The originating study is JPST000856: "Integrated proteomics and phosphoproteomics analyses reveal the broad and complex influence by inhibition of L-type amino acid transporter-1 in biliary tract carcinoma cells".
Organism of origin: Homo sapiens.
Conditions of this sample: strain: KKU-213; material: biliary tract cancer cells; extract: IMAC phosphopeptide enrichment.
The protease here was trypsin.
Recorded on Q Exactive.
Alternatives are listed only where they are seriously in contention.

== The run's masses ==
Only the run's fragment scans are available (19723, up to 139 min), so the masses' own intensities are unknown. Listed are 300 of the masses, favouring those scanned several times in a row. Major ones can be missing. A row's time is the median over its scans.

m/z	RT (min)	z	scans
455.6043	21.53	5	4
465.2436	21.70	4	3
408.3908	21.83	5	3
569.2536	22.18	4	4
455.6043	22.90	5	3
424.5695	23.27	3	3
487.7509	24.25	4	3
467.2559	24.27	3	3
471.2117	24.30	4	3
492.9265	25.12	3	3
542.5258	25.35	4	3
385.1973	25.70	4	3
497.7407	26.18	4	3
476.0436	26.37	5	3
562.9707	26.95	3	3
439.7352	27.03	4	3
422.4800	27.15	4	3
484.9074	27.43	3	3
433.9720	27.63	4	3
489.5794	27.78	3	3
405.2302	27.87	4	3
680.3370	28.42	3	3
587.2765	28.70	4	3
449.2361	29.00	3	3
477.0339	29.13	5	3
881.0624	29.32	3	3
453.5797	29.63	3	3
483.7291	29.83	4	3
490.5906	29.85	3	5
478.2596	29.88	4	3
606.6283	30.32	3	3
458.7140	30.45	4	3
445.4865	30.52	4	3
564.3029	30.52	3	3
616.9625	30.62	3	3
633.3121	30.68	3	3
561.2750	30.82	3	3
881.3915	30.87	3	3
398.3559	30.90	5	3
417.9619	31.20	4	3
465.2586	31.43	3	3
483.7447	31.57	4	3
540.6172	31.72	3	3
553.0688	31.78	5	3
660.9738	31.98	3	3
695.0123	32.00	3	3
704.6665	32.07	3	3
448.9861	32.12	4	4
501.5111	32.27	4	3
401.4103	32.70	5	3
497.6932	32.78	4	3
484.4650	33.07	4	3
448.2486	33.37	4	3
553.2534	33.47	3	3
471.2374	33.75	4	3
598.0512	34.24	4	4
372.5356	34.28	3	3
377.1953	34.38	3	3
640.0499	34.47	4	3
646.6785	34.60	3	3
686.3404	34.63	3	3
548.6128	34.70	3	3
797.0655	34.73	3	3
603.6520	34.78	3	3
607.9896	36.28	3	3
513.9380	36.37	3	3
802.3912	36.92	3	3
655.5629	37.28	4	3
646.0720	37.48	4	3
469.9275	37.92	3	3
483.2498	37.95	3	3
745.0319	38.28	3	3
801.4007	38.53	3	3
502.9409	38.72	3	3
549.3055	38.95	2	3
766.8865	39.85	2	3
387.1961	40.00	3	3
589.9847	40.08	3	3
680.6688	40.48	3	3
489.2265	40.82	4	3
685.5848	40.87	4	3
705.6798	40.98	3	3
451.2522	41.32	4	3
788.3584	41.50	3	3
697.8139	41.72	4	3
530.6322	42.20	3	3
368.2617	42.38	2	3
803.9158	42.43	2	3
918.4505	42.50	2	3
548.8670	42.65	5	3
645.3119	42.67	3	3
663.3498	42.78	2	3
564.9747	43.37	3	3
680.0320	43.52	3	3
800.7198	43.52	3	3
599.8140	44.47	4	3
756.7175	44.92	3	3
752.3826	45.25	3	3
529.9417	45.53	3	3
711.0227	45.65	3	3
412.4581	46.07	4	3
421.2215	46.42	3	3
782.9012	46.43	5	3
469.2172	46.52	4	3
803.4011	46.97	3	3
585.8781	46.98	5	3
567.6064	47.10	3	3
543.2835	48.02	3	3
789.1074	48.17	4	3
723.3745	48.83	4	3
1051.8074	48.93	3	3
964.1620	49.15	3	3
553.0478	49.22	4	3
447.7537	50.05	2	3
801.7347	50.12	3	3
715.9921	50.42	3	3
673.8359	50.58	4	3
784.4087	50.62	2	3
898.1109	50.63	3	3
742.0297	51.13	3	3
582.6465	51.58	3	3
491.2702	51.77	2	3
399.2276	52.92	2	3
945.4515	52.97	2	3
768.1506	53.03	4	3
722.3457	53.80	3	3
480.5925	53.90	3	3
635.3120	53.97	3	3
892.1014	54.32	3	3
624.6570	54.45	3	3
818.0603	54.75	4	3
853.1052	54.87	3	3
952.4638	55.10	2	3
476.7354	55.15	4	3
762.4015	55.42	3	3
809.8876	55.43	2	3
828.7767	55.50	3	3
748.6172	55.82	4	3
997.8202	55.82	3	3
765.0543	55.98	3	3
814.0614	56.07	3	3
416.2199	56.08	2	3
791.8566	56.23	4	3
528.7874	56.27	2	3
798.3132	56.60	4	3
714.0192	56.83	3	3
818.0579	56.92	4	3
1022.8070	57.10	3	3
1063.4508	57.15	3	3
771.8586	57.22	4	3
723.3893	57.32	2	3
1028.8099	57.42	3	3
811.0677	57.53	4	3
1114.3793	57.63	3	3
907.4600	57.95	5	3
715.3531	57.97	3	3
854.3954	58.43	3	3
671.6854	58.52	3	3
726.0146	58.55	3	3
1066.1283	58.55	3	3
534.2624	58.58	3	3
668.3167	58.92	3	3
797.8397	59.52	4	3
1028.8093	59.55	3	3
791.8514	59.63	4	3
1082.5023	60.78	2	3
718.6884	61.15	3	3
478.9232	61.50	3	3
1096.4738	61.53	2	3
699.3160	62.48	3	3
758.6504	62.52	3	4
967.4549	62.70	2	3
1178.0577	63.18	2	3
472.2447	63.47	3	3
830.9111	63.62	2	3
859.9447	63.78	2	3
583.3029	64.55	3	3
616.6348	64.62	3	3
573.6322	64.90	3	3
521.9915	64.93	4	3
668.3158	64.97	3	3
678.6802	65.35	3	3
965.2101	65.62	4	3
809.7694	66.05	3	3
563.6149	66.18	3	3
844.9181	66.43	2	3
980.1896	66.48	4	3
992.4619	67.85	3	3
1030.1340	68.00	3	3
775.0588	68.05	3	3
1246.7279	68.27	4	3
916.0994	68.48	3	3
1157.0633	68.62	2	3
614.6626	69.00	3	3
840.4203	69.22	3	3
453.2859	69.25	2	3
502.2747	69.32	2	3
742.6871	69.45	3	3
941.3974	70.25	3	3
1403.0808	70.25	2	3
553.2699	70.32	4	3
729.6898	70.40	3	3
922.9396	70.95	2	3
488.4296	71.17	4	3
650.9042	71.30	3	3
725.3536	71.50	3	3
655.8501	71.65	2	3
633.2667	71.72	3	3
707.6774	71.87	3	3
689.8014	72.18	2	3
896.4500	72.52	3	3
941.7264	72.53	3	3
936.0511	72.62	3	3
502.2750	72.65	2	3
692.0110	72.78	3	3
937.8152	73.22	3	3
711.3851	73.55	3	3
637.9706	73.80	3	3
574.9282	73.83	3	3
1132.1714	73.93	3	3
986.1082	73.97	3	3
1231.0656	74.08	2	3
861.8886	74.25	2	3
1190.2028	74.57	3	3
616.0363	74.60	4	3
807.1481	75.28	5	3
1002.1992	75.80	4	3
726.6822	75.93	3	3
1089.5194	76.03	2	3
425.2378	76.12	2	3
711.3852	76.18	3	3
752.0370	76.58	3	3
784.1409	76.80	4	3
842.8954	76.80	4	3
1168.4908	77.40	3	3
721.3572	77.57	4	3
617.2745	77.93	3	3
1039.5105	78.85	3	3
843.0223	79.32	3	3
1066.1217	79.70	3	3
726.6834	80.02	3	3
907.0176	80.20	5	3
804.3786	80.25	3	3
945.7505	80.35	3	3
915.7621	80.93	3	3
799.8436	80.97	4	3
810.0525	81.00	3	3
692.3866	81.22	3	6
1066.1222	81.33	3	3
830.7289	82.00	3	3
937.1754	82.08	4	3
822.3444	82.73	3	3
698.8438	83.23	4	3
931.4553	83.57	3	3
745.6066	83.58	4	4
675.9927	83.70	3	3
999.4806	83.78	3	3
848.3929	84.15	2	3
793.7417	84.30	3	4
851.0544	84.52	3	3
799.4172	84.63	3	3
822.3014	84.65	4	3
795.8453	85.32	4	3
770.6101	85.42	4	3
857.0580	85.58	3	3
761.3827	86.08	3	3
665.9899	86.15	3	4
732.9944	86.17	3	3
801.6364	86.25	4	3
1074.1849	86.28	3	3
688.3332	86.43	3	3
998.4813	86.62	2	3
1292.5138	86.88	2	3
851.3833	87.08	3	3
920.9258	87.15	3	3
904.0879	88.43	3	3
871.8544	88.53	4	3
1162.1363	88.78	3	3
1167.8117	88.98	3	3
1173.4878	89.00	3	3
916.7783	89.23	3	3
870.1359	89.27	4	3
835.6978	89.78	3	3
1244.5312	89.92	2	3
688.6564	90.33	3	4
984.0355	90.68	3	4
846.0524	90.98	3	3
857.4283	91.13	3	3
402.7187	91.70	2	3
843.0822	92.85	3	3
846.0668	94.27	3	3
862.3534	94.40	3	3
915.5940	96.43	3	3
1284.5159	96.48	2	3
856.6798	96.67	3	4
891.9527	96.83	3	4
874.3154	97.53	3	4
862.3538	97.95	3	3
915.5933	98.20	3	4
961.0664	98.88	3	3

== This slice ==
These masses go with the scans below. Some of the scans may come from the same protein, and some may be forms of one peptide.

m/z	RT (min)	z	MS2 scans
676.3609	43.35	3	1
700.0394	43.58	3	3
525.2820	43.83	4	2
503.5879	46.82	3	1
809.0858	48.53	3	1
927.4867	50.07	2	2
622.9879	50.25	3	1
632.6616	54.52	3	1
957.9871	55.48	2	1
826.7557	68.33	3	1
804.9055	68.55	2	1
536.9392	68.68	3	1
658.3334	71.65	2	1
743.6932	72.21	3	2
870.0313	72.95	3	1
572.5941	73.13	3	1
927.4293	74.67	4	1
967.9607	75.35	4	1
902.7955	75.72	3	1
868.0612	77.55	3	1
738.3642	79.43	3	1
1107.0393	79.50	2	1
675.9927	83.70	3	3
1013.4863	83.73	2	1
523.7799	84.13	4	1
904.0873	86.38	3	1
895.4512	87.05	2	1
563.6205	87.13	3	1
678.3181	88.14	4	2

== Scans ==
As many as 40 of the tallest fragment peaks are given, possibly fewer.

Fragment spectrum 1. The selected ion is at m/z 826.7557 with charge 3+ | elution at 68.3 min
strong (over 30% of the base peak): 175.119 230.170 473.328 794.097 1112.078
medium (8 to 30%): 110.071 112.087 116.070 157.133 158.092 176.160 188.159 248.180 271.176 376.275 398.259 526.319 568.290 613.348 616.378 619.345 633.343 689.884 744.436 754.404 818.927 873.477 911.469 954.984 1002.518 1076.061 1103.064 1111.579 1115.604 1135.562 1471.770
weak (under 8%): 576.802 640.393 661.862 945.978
Ions assigned:
imm(R-NH3): 112.087
y1-NH3: 158.092
y1: 175.119
whole tag: 230.170
y2-NH3: 271.176
b2: 398.259
b3: 526.319
b9-H3PO4^2: 576.802
b4: 613.348
y6: 616.378
b10-H3PO4^2: 633.343
b11-H3PO4^2: 689.884
y7: 744.436
b12-H3PO4^2: 754.404
prec-H3PO4^3: 794.097
b13-H3PO4^2: 818.927
y8: 873.477
b15-H3PO4^2: 911.469
b16-H3PO4^2: 954.984
y9: 1002.518
y10: 1115.604
y13: 1471.770
Proposed sequence: [TMT6plex]-PAQSAS[Phospho]RENLLEEQGSIALR (fairly high, 90%) / [TMT6plex]-PAQS[Phospho]ASRENLLEEQGSIALR (very low, 5%)
The site of the modification is ambiguous.

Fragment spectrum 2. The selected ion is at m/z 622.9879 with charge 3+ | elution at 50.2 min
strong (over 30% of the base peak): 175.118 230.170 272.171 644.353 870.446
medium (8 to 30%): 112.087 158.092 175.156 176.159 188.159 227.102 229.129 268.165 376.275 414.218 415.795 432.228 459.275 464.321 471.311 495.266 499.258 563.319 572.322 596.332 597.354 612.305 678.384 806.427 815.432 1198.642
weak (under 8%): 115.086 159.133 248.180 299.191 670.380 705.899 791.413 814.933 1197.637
Ions assigned:
imm(R-NH3): 112.087
y1-NH3: 158.092
y1: 175.118
y2-NH3: 229.129
whole tag: 230.170
int(PVA): 268.165
b2-H3PO4: 414.218
b5^2: 499.258
b7-H3PO4^2: 563.319
b7^2: 612.305
y6: 644.353
y11^2: 678.384
y8: 870.446
Proposed sequence: [TMT6plex]-S[Phospho]DGAK[TMT6plex]PEPVAMAR (medium, 80%) / none of these (very low, 20%)

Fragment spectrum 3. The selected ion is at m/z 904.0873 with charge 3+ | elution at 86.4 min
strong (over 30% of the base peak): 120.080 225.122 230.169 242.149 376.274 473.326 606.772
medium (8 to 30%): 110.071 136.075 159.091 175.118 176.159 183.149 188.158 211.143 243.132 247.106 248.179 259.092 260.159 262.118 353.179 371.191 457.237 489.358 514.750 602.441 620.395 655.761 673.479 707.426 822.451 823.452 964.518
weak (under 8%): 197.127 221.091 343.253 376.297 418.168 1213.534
Ions assigned:
imm(F): 120.080
imm(Y): 136.075
int(PL-CO): 183.149
int(PL): 211.143
int(YG): 221.091
b2-H2O: 225.122
whole tag: 230.169
int(LQ): 242.149
b2: 243.132
int(EE): 259.092
b3-H2O: 353.179
b3: 371.191
y1: 376.274
y2: 473.326
y3: 620.395
y4: 707.426
y5: 822.451
y7: 964.518
Proposed sequence: [Acetyl]-SLQYGAEET[Phospho]PLAGSYGAADSFPK[TMT6plex] (low, 50%) / [Acetyl]-SLQYGAEETPLAGS[Phospho]YGAADSFPK[TMT6plex] (very low, 25%) / [Acetyl]-SLQYGAEETPLAGSY[Phospho]GAADSFPK[TMT6plex] (very low, 5%) / none of these (very low, 20%)
The site of the modification is ambiguous.

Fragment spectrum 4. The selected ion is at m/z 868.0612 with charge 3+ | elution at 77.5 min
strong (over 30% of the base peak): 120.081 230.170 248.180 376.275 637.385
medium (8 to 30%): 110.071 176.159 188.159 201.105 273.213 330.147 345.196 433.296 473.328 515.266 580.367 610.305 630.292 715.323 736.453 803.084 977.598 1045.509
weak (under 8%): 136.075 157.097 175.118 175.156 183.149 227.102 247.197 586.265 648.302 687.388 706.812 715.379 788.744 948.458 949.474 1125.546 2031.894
Ions assigned:
imm(F): 120.081
whole tag: 230.170
b1: 345.196
y1: 376.275
y2: 433.296
b3-H2O: 515.266
y3: 580.367
b4-H2O: 630.292
y4: 637.385
b4: 648.302
y5: 736.453
y7: 977.598
Proposed sequence: [TMT6plex]-DTSDS[Phospho]DS[Phospho]RGLSDLQVGFGK[TMT6plex] (very low, 35%) / [TMT6plex]-DTSDS[Phospho]DSRGLS[Phospho]DLQVGFGK[TMT6plex] (very low, 35%) / [TMT6plex]-DTSDSDS[Phospho]RGLS[Phospho]DLQVGFGK[TMT6plex] (very low, 10%) / none of these (very low, 20%)
The site of the modification is ambiguous.

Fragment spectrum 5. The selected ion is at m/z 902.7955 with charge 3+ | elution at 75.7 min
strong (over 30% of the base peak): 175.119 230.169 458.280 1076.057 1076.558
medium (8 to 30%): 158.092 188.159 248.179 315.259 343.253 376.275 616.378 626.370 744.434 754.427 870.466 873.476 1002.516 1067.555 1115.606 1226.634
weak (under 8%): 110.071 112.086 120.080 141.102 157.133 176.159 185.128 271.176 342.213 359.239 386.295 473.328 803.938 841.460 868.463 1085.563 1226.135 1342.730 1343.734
Relative to scan 1, the neutral mass is about 228.12 Da heavier. The peaks in common include scan 1's y1, y6, y7, y8, y9 and y10. Shifted by that mass: scan 1's b2 to 626.370 (b4 here), b3 to 754.427 (b5 here), b4 to 841.460 (b6 here).
Ions assigned:
imm(R-NH3): 112.086
int(IA-CO): 157.133
y1-NH3: 158.092
y1: 175.119
int(IA): 185.128
whole tag: 230.169
y2-NH3: 271.176
a1: 315.259
y3-NH3: 342.213
b1: 343.253
y3: 359.239
b2: 458.280
y6: 616.378
b4: 626.370
y7: 744.434
b5: 754.427
b13-H3PO4^2: 803.938
b6: 841.460
b14-H3PO4^2: 868.463
y8: 873.476
y9: 1002.516
y20-H3PO4^2: 1076.057
y20-H3PO4^2 13C: 1076.558
y10: 1115.606
y12: 1342.730
y12 13C: 1343.734
Proposed sequence: [TMT6plex]-LDPAQSAS[Phospho]RENLLEEQGSIALR (fairly high, 85%) / [TMT6plex]-LDPAQS[Phospho]ASRENLLEEQGSIALR (very low, 10%)
The site of the modification is ambiguous.

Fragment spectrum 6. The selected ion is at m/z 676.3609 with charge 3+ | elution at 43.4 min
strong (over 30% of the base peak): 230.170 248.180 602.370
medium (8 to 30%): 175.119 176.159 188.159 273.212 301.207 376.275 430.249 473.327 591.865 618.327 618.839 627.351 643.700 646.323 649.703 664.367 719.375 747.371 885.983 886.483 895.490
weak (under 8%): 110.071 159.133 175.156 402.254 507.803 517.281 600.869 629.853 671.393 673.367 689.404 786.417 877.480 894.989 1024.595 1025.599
Ions assigned:
whole tag: 230.170
a1: 273.212
b1: 301.207
y1: 376.275
a2: 402.254
b2: 430.249
b3: 517.281
y7-H3PO4^2: 591.865
y3: 602.370
a4: 618.327
b8^2: 629.853
prec-H3PO4^3: 643.700
b4: 646.323
b9-H3PO4^2: 664.367
y4-H3PO4: 671.393
a5: 719.375
b5: 747.371
Proposed sequence: [TMT6plex]-AESETPGK[TMT6plex]S[Phospho]PEK[TMT6plex] (high, 98%)

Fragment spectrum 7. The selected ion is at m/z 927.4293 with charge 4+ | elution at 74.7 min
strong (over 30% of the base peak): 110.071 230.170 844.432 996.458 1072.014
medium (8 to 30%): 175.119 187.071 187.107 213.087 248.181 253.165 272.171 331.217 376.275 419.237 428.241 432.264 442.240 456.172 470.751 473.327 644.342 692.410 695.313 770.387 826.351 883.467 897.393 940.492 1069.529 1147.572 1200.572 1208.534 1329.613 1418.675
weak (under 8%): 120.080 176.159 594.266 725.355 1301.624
Ions assigned:
imm(H): 110.071
y1: 175.119
int(GE): 187.071
int(PD): 213.087
whole tag: 230.170
b1: 331.217
b2: 432.264
int(PEND): 456.172
y5: 594.266
b4: 644.342
y6: 695.313
int(PENDLR): 725.355
b6-H3PO4: 770.387
y7: 826.351
y15^2: 844.432
b7-H3PO4: 883.467
y8: 897.393
b8-H3PO4: 940.492
y9: 996.458
b9-H3PO4: 1069.529
y19^2: 1072.014
b10-H3PO4: 1200.572
y11: 1208.534
b11-H3PO4: 1329.613
y13: 1418.675
Proposed sequence: [TMT6plex]-TTPDGS[Phospho]IGEMEHPENDLRPLPDVAMTGTC[Carbamidomethyl]TR (fairly high, 90%)

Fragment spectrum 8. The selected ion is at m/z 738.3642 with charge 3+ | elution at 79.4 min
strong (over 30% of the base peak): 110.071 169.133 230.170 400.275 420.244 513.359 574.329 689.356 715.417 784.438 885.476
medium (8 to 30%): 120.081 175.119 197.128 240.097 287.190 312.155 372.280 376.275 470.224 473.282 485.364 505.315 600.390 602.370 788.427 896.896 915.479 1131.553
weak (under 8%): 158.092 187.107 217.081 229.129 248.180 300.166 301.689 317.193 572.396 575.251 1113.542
Ions assigned:
y1-NH3: 158.092
int(VP-CO): 169.133
y1: 175.119
int(VP): 197.128
int(TD): 217.081
y2-NH3: 229.129
whole tag: 230.170
b1: 287.190
y3-NH3: 300.166
int(DVP): 312.155
y3: 317.193
a2: 372.280
b2: 400.275
int(PVDTG): 470.224
y5: 473.282
a3: 485.364
b3: 513.359
a4: 572.396
y6: 574.329
b4: 600.390
y7: 689.356
b5: 715.417
b6-H3PO4: 784.438
y8: 788.427
y9: 885.476
b7-H3PO4: 915.479
b9-H3PO4: 1131.553
Proposed sequence: [TMT6plex]-GLLSDS[Phospho]MTDVPVDTGVAAR (medium, 75%) / [TMT6plex]-GLLSDSMT[Phospho]DVPVDTGVAAR (very low, 20%)
The site of the modification is ambiguous.

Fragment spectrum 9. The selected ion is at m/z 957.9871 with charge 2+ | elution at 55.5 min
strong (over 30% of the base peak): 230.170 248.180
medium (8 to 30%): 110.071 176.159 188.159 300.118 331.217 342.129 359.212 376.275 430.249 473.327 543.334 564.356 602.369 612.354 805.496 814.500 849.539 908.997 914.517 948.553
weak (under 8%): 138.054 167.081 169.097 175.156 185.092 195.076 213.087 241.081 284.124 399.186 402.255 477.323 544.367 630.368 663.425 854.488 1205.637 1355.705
Ions assigned:
whole tag: 230.170
a1: 331.217
b1: 359.212
y1: 376.275
a2: 402.255
b2: 430.249
y2: 477.323
b3: 543.334
y3: 564.356
b4-H3PO4: 612.354
y4: 663.425
prec-H3PO4^2: 908.997
y7: 948.553
y9: 1205.637
Proposed sequence: [TMT6plex]-EALS[Phospho]PC[Carbamidomethyl]PSTVSTK[TMT6plex] (high, 99%)

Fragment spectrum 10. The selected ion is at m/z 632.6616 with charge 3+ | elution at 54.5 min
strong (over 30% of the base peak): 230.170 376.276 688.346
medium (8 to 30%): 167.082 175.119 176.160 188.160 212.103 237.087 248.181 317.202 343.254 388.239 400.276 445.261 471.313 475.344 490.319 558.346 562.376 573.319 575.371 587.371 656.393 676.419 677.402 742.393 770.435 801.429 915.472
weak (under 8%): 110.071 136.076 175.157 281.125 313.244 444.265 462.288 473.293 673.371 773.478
Ions assigned:
int(PN): 212.103
whole tag: 230.170
b1: 317.202
y1: 376.276
b2: 388.239
b3: 445.261
y2-NH3: 473.293
y2: 490.319
b4: 573.319
y3: 587.371
y4-H3PO4: 656.393
b5: 688.346
y5-H3PO4: 770.435
b6: 801.429
b7: 915.472
Proposed sequence: [TMT6plex]-SAGQDINLNS[Phospho]PNK[TMT6plex] (high, 99%)

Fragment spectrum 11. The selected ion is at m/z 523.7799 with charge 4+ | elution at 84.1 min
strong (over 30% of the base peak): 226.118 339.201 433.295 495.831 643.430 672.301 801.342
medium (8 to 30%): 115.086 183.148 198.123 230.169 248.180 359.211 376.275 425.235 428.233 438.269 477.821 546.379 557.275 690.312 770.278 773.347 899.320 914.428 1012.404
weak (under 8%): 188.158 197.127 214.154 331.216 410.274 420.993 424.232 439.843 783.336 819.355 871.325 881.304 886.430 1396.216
Ions assigned:
int(VP): 197.127
int(PQ-CO): 198.123
int(PQ): 226.118
whole tag: 230.169
a1: 331.216
int(IPQ): 339.201
b1: 359.211
y1: 376.275
b2-H3PO4: 428.233
y2: 433.295
int(PQLV): 438.269
y3: 546.379
b3-H3PO4: 557.275
y4: 643.430
b4-H3PO4: 672.301
b4: 770.278
b5-H3PO4: 801.342
a5: 871.325
b5-H2O: 881.304
b5: 899.320
b6-H3PO4: 914.428
b6: 1012.404
Proposed sequence: [TMT6plex]-ES[Phospho]EDEIPQLVPIGK[TMT6plex] (high, 99%)

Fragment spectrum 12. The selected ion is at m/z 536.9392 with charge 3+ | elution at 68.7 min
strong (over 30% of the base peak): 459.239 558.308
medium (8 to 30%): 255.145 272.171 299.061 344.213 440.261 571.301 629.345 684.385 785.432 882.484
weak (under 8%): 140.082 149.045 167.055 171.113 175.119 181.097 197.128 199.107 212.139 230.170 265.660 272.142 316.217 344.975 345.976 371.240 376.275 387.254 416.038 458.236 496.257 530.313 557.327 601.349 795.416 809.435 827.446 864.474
Ions assigned:
int(VA): 171.113
y1: 175.119
int(PT-H2O): 181.097
int(VP): 197.128
int(PT): 199.107
whole tag: 230.170
y2-NH3: 255.145
y2: 272.171
a1: 316.217
b1: 344.213
y3: 371.240
y4-H3PO4: 440.261
b2: 459.239
a3: 530.313
b3: 558.308
y5-H3PO4: 571.301
a4: 601.349
b4: 629.345
y6-H3PO4: 684.385
y7-H3PO4: 785.432
b6-H2O: 809.435
b6: 827.446
y8-H3PO4: 882.484
Proposed sequence: [TMT6plex]-NDVAPTLMS[Phospho]VPR (high, 99%)

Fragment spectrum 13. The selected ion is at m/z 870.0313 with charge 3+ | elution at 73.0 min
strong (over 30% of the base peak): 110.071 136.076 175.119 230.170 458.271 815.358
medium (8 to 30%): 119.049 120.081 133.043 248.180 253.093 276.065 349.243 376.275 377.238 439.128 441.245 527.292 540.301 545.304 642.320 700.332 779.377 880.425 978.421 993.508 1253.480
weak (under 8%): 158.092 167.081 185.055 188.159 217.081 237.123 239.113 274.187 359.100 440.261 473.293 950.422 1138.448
Ions assigned:
imm(H): 110.071
imm(F): 120.081
imm(C(cam)): 133.043
imm(Y): 136.076
y1-NH3: 158.092
y1: 175.119
int(DT): 217.081
whole tag: 230.170
int(TH): 239.113
int(HD): 253.093
y2: 274.187
int(C[Carbamidomethyl]D): 276.065
a1: 349.243
b1: 377.238
int(YC[Carbamidomethyl]D): 439.128
y4-H2O: 440.261
y4-NH3: 441.245
y4: 458.271
y5-H3PO4: 527.292
b2: 540.301
y6-H3PO4: 642.320
b3: 700.332
y7-H3PO4: 779.377
b4: 815.358
y8-H3PO4: 880.425
a5: 950.422
b5: 978.421
y9-H3PO4: 993.508
b6: 1138.448
b7: 1253.480
Proposed sequence: [TMT6plex]-FYC[Carbamidomethyl]DYC[Carbamidomethyl]DTYLTHDS[Phospho]PSVR (high, 99%)

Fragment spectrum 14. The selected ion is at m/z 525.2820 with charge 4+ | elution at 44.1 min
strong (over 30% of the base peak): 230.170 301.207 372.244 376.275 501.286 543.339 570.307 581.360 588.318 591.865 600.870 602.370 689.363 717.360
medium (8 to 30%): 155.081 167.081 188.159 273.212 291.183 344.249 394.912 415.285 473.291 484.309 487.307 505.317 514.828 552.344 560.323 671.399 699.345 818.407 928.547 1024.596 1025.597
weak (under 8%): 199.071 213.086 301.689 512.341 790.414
Compared with scan 6, this peptide measures about 71.04 Da heavier. Recurring here: that scan's b1, y1 and y3. Shifted by that mass: that scan's b2 to 501.286 (b3 here), b3 to 588.318 (b4 here), b4 to 717.360 (b5 here), b5 to 818.407 (b6 here).
Ions assigned:
int(PG): 155.081
whole tag: 230.170
a1: 273.212
b1: 301.207
y3^2: 301.689
a2: 344.249
b2: 372.244
y1: 376.275
int(GK[TMT6plex]): 415.285
a3: 473.291
y2-H2O: 487.307
b3: 501.286
y2: 505.317
int(PGK[TMT6plex]): 512.341
y5-H3PO4^2: 514.828
y6-H3PO4^2: 543.339
a4: 560.323
b4-H2O: 570.307
b4: 588.318
y7-H3PO4^2: 591.865
y3: 602.370
a5: 689.363
b5-H2O: 699.345
b5: 717.360
y10-H2O^2: 790.414
b6: 818.407
Proposed sequence: [TMT6plex]-AAESETPGK[TMT6plex]S[Phospho]PEK[TMT6plex] (high, 99%)

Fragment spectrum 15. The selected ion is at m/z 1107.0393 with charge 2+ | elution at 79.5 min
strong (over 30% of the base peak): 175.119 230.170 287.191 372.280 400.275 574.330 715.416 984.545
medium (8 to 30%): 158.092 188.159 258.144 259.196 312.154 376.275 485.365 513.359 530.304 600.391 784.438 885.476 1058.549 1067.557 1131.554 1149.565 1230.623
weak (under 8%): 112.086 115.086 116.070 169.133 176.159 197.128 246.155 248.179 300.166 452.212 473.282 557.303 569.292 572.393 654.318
Ions assigned:
imm(R-NH3): 112.086
y1-NH3: 158.092
int(VP-CO): 169.133
y1: 175.119
int(VP): 197.128
whole tag: 230.170
y2: 246.155
int(TGV): 258.144
a1: 259.196
b1: 287.191
y3-NH3: 300.166
int(DVP): 312.154
a2: 372.280
b2: 400.275
y5: 473.282
a3: 485.365
b3: 513.359
y6-NH3: 557.303
int(PVDTGV): 569.292
a4: 572.393
y6: 574.330
b4: 600.391
b5: 715.416
b6-H3PO4: 784.438
y9: 885.476
y10: 984.545
b9-H3PO4: 1131.554
b10-H3PO4: 1230.623
Proposed sequence: [TMT6plex]-GLLSDS[Phospho]MTDVPVDTGVAAR (medium, 70%) / [TMT6plex]-GLLSDSMT[Phospho]DVPVDTGVAAR (very low, 30%)
The site of the modification is ambiguous.

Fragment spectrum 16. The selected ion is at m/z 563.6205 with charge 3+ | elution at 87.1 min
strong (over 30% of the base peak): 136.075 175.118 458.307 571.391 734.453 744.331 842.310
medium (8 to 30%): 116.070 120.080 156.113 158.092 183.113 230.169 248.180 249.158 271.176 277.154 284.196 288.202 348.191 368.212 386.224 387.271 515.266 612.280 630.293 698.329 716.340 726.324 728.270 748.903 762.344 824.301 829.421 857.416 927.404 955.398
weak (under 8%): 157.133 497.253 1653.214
Ions assigned:
imm(Y): 136.075
y1-NH3: 158.092
y1: 175.118
whole tag: 230.169
int(LY-CO): 249.158
y2-NH3: 271.176
int(LY): 277.154
int(LAV): 284.196
y2: 288.202
int(YLA): 348.191
b2-H3PO4: 386.224
y3: 387.271
y4: 458.307
b3-H3PO4: 515.266
y5: 571.391
b4-H3PO4: 630.293
b4: 728.270
y6: 734.453
b5-H3PO4: 744.331
b5-H2O: 824.301
b5: 842.310
b6-H3PO4: 857.416
a6: 927.404
b6: 955.398
Proposed sequence: [TMT6plex]-SS[Phospho]EDNLYLAVLR (medium, 75%) / [TMT6plex]-S[Phospho]SEDNLYLAVLR (very low, 20%)
The site of the modification is ambiguous.

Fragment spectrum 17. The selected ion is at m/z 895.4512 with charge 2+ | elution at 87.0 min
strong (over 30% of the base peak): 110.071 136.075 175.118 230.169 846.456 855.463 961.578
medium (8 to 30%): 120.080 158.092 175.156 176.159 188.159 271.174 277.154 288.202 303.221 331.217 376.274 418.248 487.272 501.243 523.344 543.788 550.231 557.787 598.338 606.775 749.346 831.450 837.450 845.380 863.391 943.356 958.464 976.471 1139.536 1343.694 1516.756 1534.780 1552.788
Ions assigned:
imm(Y): 136.075
y1-NH3: 158.092
y1: 175.118
whole tag: 230.169
y2-NH3: 271.174
int(LY): 277.154
y2: 288.202
a1: 303.221
b1: 331.217
b2: 418.248
b3-H3PO4: 487.272
b6-H3PO4: 845.380
prec-H3PO4^2: 846.456
b6: 943.356
b7-H3PO4: 958.464
y8: 961.578
Proposed sequence: [TMT6plex]-TSS[Phospho]EDNLYLAVLR (fairly high, 90%) / [TMT6plex]-TSSEDNLY[Phospho]LAVLR (very low, 10%)
The site of the modification is ambiguous.

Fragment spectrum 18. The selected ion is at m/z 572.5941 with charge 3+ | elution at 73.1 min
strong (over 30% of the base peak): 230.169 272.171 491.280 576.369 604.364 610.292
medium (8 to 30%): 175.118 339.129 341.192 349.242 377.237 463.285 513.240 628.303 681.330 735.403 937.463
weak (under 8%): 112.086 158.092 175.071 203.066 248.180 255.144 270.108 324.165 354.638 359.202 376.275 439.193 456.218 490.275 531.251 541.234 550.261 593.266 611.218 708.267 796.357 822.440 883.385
Ions assigned:
imm(R-NH3): 112.086
y1-NH3: 158.092
int(SD-CO): 175.071
y1: 175.118
int(SD): 203.066
whole tag: 230.169
y2-NH3: 255.144
int(PGD): 270.108
y2: 272.171
y3-H3PO4: 341.192
a1: 349.242
y6^2: 354.638
b1: 377.237
y4-H3PO4: 456.218
a2: 463.285
b2: 491.280
y5-H3PO4: 513.240
a3: 576.369
b3: 604.364
y6-H3PO4: 610.292
y5: 611.218
y7-H3PO4: 681.330
y6: 708.267
b4: 735.403
y8-H3PO4: 796.357
b5: 822.440
y9-H3PO4: 883.385
b6: 937.463
Proposed sequence: [TMT6plex]-FNLMSDAPGDS[Phospho]PR (high, 99%)

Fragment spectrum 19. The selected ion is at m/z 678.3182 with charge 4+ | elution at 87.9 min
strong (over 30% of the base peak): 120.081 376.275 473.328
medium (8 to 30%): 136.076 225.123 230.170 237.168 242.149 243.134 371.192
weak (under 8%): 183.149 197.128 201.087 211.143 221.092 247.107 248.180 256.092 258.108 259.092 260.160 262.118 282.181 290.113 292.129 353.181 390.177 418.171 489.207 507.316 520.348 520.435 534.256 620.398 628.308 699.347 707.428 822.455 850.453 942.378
Ions assigned:
imm(F): 120.081
imm(Y): 136.076
int(PL-CO): 183.149
int(AE): 201.087
int(PL): 211.143
int(YG): 221.092
b2-H2O: 225.123
whole tag: 230.170
y2^2: 237.168
int(LQ): 242.149
b2: 243.134
int(GAE): 258.108
int(EE): 259.092
int(PLA): 282.181
int(QY): 292.129
b3-H2O: 353.181
b3: 371.192
y1: 376.275
y2: 473.328
b4: 534.256
y3: 620.398
y4: 707.428
y5: 822.455
Proposed sequence: [Acetyl]-SLQYGAEET[Phospho]PLAGSYGAADSFPK[TMT6plex] (low, 60%) / [Acetyl]-SLQYGAEETPLAGS[Phospho]YGAADSFPK[TMT6plex] (very low, 20%) / [Acetyl]-SLQYGAEETPLAGSY[Phospho]GAADSFPK[TMT6plex] (very low, 10%)
The site of the modification is ambiguous.

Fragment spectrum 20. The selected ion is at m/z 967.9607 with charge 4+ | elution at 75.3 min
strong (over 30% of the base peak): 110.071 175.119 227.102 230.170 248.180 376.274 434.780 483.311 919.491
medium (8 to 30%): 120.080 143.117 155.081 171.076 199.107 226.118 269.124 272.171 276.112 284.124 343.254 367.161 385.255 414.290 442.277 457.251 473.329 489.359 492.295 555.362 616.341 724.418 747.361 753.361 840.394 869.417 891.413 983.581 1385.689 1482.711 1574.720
Ions assigned:
imm(H): 110.071
imm(F): 120.080
y1: 175.119
whole tag: 230.170
y3: 385.255
y4: 442.277
y5: 555.362
b5: 753.361
b6: 840.394
Proposed sequence: [TMT6plex]-SGYTDSESSASLPRS[Phospho]PPPTVDESADNAFHLGPLR selected as M+2 (very low, 20%) / [TMT6plex]-SGYTDSES[Phospho]SASLPRSPPPTVDESADNAFHLGPLR selected as M+2 (very low, 15%) / [TMT6plex]-SGYTDSESS[Phospho]ASLPRSPPPTVDESADNAFHLGPLR selected as M+2 (very low, 10%) / [TMT6plex]-SGYTDSESSAS[Phospho]LPRSPPPTVDESADNAFHLGPLR selected as M+2 (very low, 5%) / none of these (low, 50%)
The site of the modification is ambiguous.

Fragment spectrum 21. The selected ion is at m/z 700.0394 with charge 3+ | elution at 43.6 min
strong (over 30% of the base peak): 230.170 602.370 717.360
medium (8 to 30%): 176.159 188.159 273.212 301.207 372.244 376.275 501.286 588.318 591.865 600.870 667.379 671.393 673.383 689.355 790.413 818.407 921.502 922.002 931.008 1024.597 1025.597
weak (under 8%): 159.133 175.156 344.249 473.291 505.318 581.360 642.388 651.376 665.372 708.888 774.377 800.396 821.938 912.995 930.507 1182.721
Same neutral mass as scan 14, at another charge. Recurring here: that scan's b2, b3, b4, b5, b6, y1, y2 and y3.
Ions assigned:
whole tag: 230.170
a1: 273.212
b1: 301.207
a2: 344.249
b2: 372.244
y1: 376.275
a3: 473.291
b3: 501.286
y2: 505.318
b4: 588.318
y7-H3PO4^2: 591.865
y3: 602.370
y8-H3PO4^2: 642.388
b9^2: 665.372
prec-H3PO4^3: 667.379
y4-H3PO4: 671.393
b5: 717.360
y10-H2O^2: 790.413
b6-H2O: 800.396
b6: 818.407
y7-H3PO4: 1182.721
Proposed sequence: [TMT6plex]-AAESETPGK[TMT6plex]S[Phospho]PEK[TMT6plex] (high, 99%)

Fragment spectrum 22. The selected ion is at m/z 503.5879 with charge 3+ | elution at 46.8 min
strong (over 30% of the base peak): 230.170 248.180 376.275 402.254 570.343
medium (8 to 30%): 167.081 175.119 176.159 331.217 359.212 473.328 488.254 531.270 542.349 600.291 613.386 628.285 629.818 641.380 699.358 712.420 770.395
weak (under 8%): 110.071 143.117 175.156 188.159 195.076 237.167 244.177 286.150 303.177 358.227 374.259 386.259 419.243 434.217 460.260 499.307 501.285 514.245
Ions assigned:
y1: 175.119
whole tag: 230.170
y2-NH3: 286.150
y2: 303.177
b1: 331.217
a2: 374.259
b2: 402.254
y3: 434.217
b3: 499.307
y4-NH3: 514.245
y4: 531.270
a4: 542.349
b4: 570.343
y5-H3PO4: 600.291
a5: 613.386
b5: 641.380
y6-H3PO4: 699.358
b6: 712.420
y7-H3PO4: 770.395
Proposed sequence: [TMT6plex]-TAPAAAVS[Phospho]PMQR (high, 99%)

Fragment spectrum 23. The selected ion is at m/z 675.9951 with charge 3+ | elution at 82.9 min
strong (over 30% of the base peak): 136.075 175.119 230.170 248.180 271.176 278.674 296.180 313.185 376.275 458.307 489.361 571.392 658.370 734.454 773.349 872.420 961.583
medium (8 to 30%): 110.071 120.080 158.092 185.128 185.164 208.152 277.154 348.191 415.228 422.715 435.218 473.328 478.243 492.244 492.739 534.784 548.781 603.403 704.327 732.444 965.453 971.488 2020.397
Ions assigned:
imm(Y): 136.075
y1-NH3: 158.092
y1: 175.119
whole tag: 230.170
y2-NH3: 271.176
b3-H3PO4^2: 278.674
int(YLA): 348.191
y4: 458.307
y5: 571.392
y6: 734.454
y8: 961.583
Proposed sequence: [TMT6plex]-RTS[Phospho]S[Phospho]EDNLYLAVLR (medium, 65%) / [TMT6plex]-RT[Phospho]SS[Phospho]EDNLYLAVLR (very low, 25%)
The site of the modification is ambiguous.

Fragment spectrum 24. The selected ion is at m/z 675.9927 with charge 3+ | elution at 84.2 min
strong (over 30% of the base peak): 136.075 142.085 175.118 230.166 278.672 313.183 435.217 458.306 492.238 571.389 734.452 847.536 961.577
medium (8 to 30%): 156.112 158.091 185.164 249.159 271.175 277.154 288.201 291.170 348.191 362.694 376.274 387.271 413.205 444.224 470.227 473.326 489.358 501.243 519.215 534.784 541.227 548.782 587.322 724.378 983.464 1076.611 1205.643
Relative to scan 17, this peptide measures about 236.07 Da heavier. Shared peaks include scan 17's y1, y2 and y8.
Ions assigned:
imm(Y): 136.075
y1-NH3: 158.091
y1: 175.118
int(LY-CO): 249.159
y2-NH3: 271.175
int(LY): 277.154
b3-H3PO4^2: 278.672
y2: 288.201
int(YLA): 348.191
y3: 387.271
y4: 458.306
b7-H3PO4^2: 541.227
y5: 571.389
y6: 734.452
y7: 847.536
y8: 961.577
y9: 1076.611
y10: 1205.643
Proposed sequence: [TMT6plex]-RTS[Phospho]S[Phospho]EDNLYLAVLR (medium, 80%) / [TMT6plex]-RT[Phospho]SS[Phospho]EDNLYLAVLR (very low, 15%)
The site of the modification is ambiguous.

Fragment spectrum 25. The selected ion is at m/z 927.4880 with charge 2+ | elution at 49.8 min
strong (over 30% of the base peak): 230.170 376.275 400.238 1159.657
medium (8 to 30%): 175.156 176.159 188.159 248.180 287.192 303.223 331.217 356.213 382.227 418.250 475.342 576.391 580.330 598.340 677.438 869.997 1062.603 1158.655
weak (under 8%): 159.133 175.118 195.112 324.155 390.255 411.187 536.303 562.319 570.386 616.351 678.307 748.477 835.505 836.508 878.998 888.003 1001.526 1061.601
Ions assigned:
int(PP): 195.112
whole tag: 230.170
a1: 303.223
int(PPE): 324.155
b1: 331.217
y1: 376.275
a2: 390.255
b2-H2O: 400.238
int(PPES): 411.187
b2: 418.250
y2: 475.342
y3: 576.391
b4-H3PO4: 598.340
y4: 677.438
b4-H2O: 678.307
y5: 748.477
y6: 835.505
y8: 1061.601
y9: 1158.655
Proposed sequence: [TMT6plex]-TSPT[Phospho]PPESATTVK[TMT6plex] (medium, 80%) / [TMT6plex]-TS[Phospho]PTPPESATTVK[TMT6plex] (very low, 20%)
The site of the modification is ambiguous.

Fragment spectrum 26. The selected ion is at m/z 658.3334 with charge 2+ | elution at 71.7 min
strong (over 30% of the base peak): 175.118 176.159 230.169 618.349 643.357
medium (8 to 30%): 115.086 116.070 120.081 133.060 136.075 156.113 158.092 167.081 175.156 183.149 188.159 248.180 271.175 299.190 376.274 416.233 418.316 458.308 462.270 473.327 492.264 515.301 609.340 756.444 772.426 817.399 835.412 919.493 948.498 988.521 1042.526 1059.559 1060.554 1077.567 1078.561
Ions assigned:
imm(F): 120.081
y1-NH3: 158.092
y1: 175.118
whole tag: 230.169
y2-NH3: 271.175
y4: 458.308
prec-H3PO4^2: 609.340
y8: 772.426
b7-H3PO4: 817.399
y9: 919.493
Proposed sequence: [TMT6plex]-S[Phospho]FGAGEGLLR (high, 99%)

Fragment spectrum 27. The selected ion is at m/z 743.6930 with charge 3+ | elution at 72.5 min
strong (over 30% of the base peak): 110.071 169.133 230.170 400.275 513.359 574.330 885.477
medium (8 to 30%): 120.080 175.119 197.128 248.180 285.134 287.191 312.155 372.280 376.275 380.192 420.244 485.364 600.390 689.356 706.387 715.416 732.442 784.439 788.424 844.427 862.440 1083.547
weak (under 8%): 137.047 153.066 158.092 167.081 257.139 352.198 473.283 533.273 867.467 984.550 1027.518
Ions assigned:
y1-NH3: 158.092
int(VP-CO): 169.133
y1: 175.119
int(VP): 197.128
whole tag: 230.170
b1: 287.191
int(DVP): 312.155
a2: 372.280
b2: 400.275
y5: 473.283
a3: 485.364
b3: 513.359
y6: 574.330
b4: 600.390
y7: 689.356
b5: 715.416
b6-H3PO4: 784.439
y8: 788.424
y9-H2O: 867.467
y9: 885.477
y10: 984.550
Proposed sequence: [TMT6plex]-GLLSDS[Phospho]M[Oxidation]TDVPVDTGVAAR (medium, 80%) / [TMT6plex]-GLLSDSM[Oxidation]T[Phospho]DVPVDTGVAAR (very low, 20%)
The site of the modification is ambiguous.

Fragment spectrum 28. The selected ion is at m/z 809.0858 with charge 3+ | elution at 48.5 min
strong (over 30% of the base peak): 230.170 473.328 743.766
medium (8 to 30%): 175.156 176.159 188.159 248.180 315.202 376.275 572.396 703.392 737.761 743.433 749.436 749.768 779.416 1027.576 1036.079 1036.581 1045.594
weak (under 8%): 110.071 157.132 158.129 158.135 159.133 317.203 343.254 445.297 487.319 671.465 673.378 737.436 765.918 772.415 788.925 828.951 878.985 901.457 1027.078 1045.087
Ions assigned:
whole tag: 230.170
y1: 376.275
y2: 473.328
b2: 487.319
y3: 572.396
y4: 671.465
b8-H3PO4^2: 673.378
b4: 703.392
b5-H3PO4: 772.415
b6-H3PO4: 901.457
Proposed sequence: [TMT6plex]-TRSES[Phospho]EK[TMT6plex]ST[Phospho]EVVPK[TMT6plex] selected as M+1 (low, 50%) / [TMT6plex]-TRSESEK[TMT6plex]S[Phospho]T[Phospho]EVVPK[TMT6plex] selected as M+1 (very low, 20%) / [TMT6plex]-TRSES[Phospho]EK[TMT6plex]S[Phospho]TEVVPK[TMT6plex] selected as M+1 (very low, 20%)
The site of the modification is ambiguous.

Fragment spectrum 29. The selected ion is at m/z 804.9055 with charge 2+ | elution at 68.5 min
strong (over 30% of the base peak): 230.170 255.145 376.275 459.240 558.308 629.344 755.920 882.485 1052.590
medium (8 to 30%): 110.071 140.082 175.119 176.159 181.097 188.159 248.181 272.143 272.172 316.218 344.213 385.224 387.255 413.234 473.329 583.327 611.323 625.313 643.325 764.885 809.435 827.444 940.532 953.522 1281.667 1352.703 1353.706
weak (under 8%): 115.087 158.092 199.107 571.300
Same neutral mass as scan 12, at another charge and at about the same time. Shared peaks include that scan's b1, b2, b3, b4, b6, y1 and y2.
Ions assigned:
y1-NH3: 158.092
y1: 175.119
int(PT-H2O): 181.097
int(PT): 199.107
whole tag: 230.170
y2-NH3: 255.145
y2: 272.172
a1: 316.218
b1: 344.213
b2: 459.240
b3: 558.308
y5-H3PO4: 571.300
b4: 629.344
prec-H3PO4^2: 755.920
b6-H2O: 809.435
b6: 827.444
y8-H3PO4: 882.485
b7: 940.532
y9-H3PO4: 953.522
y10-H3PO4: 1052.590
Proposed sequence: [TMT6plex]-NDVAPTLMS[Phospho]VPR (high, 99%)

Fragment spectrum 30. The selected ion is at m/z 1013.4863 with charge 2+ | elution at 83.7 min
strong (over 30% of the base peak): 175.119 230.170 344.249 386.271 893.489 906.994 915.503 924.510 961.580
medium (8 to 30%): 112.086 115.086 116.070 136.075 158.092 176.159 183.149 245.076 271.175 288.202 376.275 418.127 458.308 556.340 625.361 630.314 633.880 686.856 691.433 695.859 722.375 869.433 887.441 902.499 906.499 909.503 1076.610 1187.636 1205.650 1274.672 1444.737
Compared with scan 17, the neutral mass is about 236.07 Da heavier. The peaks in common include scan 17's y1, y2 and y8.
Ions assigned:
imm(R-NH3): 112.086
imm(Y): 136.075
y1-NH3: 158.092
y1: 175.119
whole tag: 230.170
y2-NH3: 271.175
y2: 288.202
b1: 386.271
y4: 458.308
b3-H3PO4: 556.340
y8: 961.580
y9: 1076.610
y10-H2O: 1187.636
y10: 1205.650
y11-H3PO4: 1274.672
Proposed sequence: [TMT6plex]-RTS[Phospho]S[Phospho]EDNLYLAVLR (fairly high, 85%) / [TMT6plex]-RT[Phospho]SS[Phospho]EDNLYLAVLR (very low, 15%)
The site of the modification is ambiguous.

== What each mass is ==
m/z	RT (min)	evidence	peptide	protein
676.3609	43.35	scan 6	[TMT6plex]-AESETPGK[TMT6plex]S[Phospho]PEK[TMT6plex]	RSL1D1
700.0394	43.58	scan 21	[TMT6plex]-AAESETPGK[TMT6plex]S[Phospho]PEK[TMT6plex]	RSL1D1
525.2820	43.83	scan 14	[TMT6plex]-AAESETPGK[TMT6plex]S[Phospho]PEK[TMT6plex]	RSL1D1
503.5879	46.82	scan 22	[TMT6plex]-TAPAAAVS[Phospho]PMQR	SPECC1
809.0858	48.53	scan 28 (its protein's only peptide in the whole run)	[TMT6plex]-TRSES[Phospho]EK[TMT6plex]ST[Phospho]EVVPK[TMT6plex] selected as M+1 (site uncertain)	NSD3 (rests on one peptide)
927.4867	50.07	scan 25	[TMT6plex]-TSPT[Phospho]PPESATTVK[TMT6plex] (site uncertain)	SPECC1
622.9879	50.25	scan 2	[TMT6plex]-S[Phospho]DGAK[TMT6plex]PEPVAMAR (uncertain)	HDGFL2, if the peptide is right
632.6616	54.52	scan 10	[TMT6plex]-SAGQDINLNS[Phospho]PNK[TMT6plex]	TPD52L2
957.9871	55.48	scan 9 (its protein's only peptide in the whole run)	[TMT6plex]-EALS[Phospho]PC[Carbamidomethyl]PSTVSTK[TMT6plex]	CAMSAP2 (rests on one peptide)
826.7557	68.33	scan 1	[TMT6plex]-PAQSAS[Phospho]RENLLEEQGSIALR (site uncertain)	SPTAN1
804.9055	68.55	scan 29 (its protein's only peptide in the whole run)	[TMT6plex]-NDVAPTLMS[Phospho]VPR	CDH1 (rests on one peptide)
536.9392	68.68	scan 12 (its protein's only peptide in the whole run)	[TMT6plex]-NDVAPTLMS[Phospho]VPR	CDH1 (rests on one peptide)
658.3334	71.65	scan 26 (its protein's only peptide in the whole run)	[TMT6plex]-S[Phospho]FGAGEGLLR	ARHGEF17 (rests on one peptide)
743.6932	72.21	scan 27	[TMT6plex]-GLLSDS[Phospho]M[Oxidation]TDVPVDTGVAAR (site uncertain)	TPD52L2
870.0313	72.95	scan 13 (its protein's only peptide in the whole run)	[TMT6plex]-FYC[Carbamidomethyl]DYC[Carbamidomethyl]DTYLTHDS[Phospho]PSVR	SNRPC (rests on one peptide)
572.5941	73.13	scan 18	[TMT6plex]-FNLMSDAPGDS[Phospho]PR	PCDH1 (or a close relative)
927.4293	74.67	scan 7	[TMT6plex]-TTPDGS[Phospho]IGEMEHPENDLRPLPDVAMTGTC[Carbamidomethyl]TR	PCDH1
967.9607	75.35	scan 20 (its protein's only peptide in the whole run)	[TMT6plex]-SGYTDSESSASLPRS[Phospho]PPPTVDESADNAFHLGPLR selected as M+2 (only a guess)	DCAF5, if the peptide is right (rests on one peptide)
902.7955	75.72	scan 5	[TMT6plex]-LDPAQSAS[Phospho]RENLLEEQGSIALR (site uncertain)	SPTAN1
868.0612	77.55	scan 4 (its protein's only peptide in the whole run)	[TMT6plex]-DTSDS[Phospho]DS[Phospho]RGLSDLQVGFGK[TMT6plex] (only a guess)	NSD3, if the peptide is right (rests on one peptide)
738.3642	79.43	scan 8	[TMT6plex]-GLLSDS[Phospho]MTDVPVDTGVAAR (site uncertain)	TPD52L2
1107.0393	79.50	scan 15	[TMT6plex]-GLLSDS[Phospho]MTDVPVDTGVAAR (site uncertain)	TPD52L2
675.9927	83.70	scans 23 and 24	[TMT6plex]-RTS[Phospho]S[Phospho]EDNLYLAVLR (site uncertain)	PLEC
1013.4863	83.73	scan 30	[TMT6plex]-RTS[Phospho]S[Phospho]EDNLYLAVLR (site uncertain)	PLEC
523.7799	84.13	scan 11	[TMT6plex]-ES[Phospho]EDEIPQLVPIGK[TMT6plex]	RSL1D1
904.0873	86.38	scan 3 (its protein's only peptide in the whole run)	[Acetyl]-SLQYGAEET[Phospho]PLAGSYGAADSFPK[TMT6plex] (site uncertain)	RRAGC (rests on one peptide)
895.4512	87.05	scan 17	[TMT6plex]-TSS[Phospho]EDNLYLAVLR (site uncertain)	PLEC
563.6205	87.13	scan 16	[TMT6plex]-SS[Phospho]EDNLYLAVLR (site uncertain)	PLEC
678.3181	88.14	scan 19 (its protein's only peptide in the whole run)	[Acetyl]-SLQYGAEET[Phospho]PLAGSYGAADSFPK[TMT6plex] (site uncertain)	RRAGC (rests on one peptide)

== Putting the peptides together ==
- Scans 1 and 5: 2 peptides of Spectrin alpha chain, non-erythrocytic 1 (SPTAN1, Q13813). These scans cover residues 1024-1045 of its 2472 residues.
- Scans 6, 11, 14 and 21: 3 peptides of Ribosomal L1 domain-containing protein 1 (RSL1D1, O76021). These scans cover residues 360-373 and 418-430 of its 490 residues.
- Scans 7 and 18: 2 peptides of Isoform 2 of Protocadherin-1 (PCDH1, Q08174-2). These scans cover residues 939-951 and 1092-1122 of its 1237 residues. 1 of the peptides could also come from a close relative.
- Scans 8, 10, 15 and 27: 2 peptides of Tumor protein D54 (TPD52L2, O43399). These scans cover residues 3-34 of its 206 residues.
- Scans 16, 17, 23, 24 and 30: 3 peptides of Isoform 4 of Plectin (PLEC, Q15149-4). These scans cover residues 18-31 of its 4547 residues.
- Scans 22 and 25: 2 peptides of Cytospin-B (SPECC1, Q5M775). These scans cover residues 809-821 and 856-867 of its 1068 residues.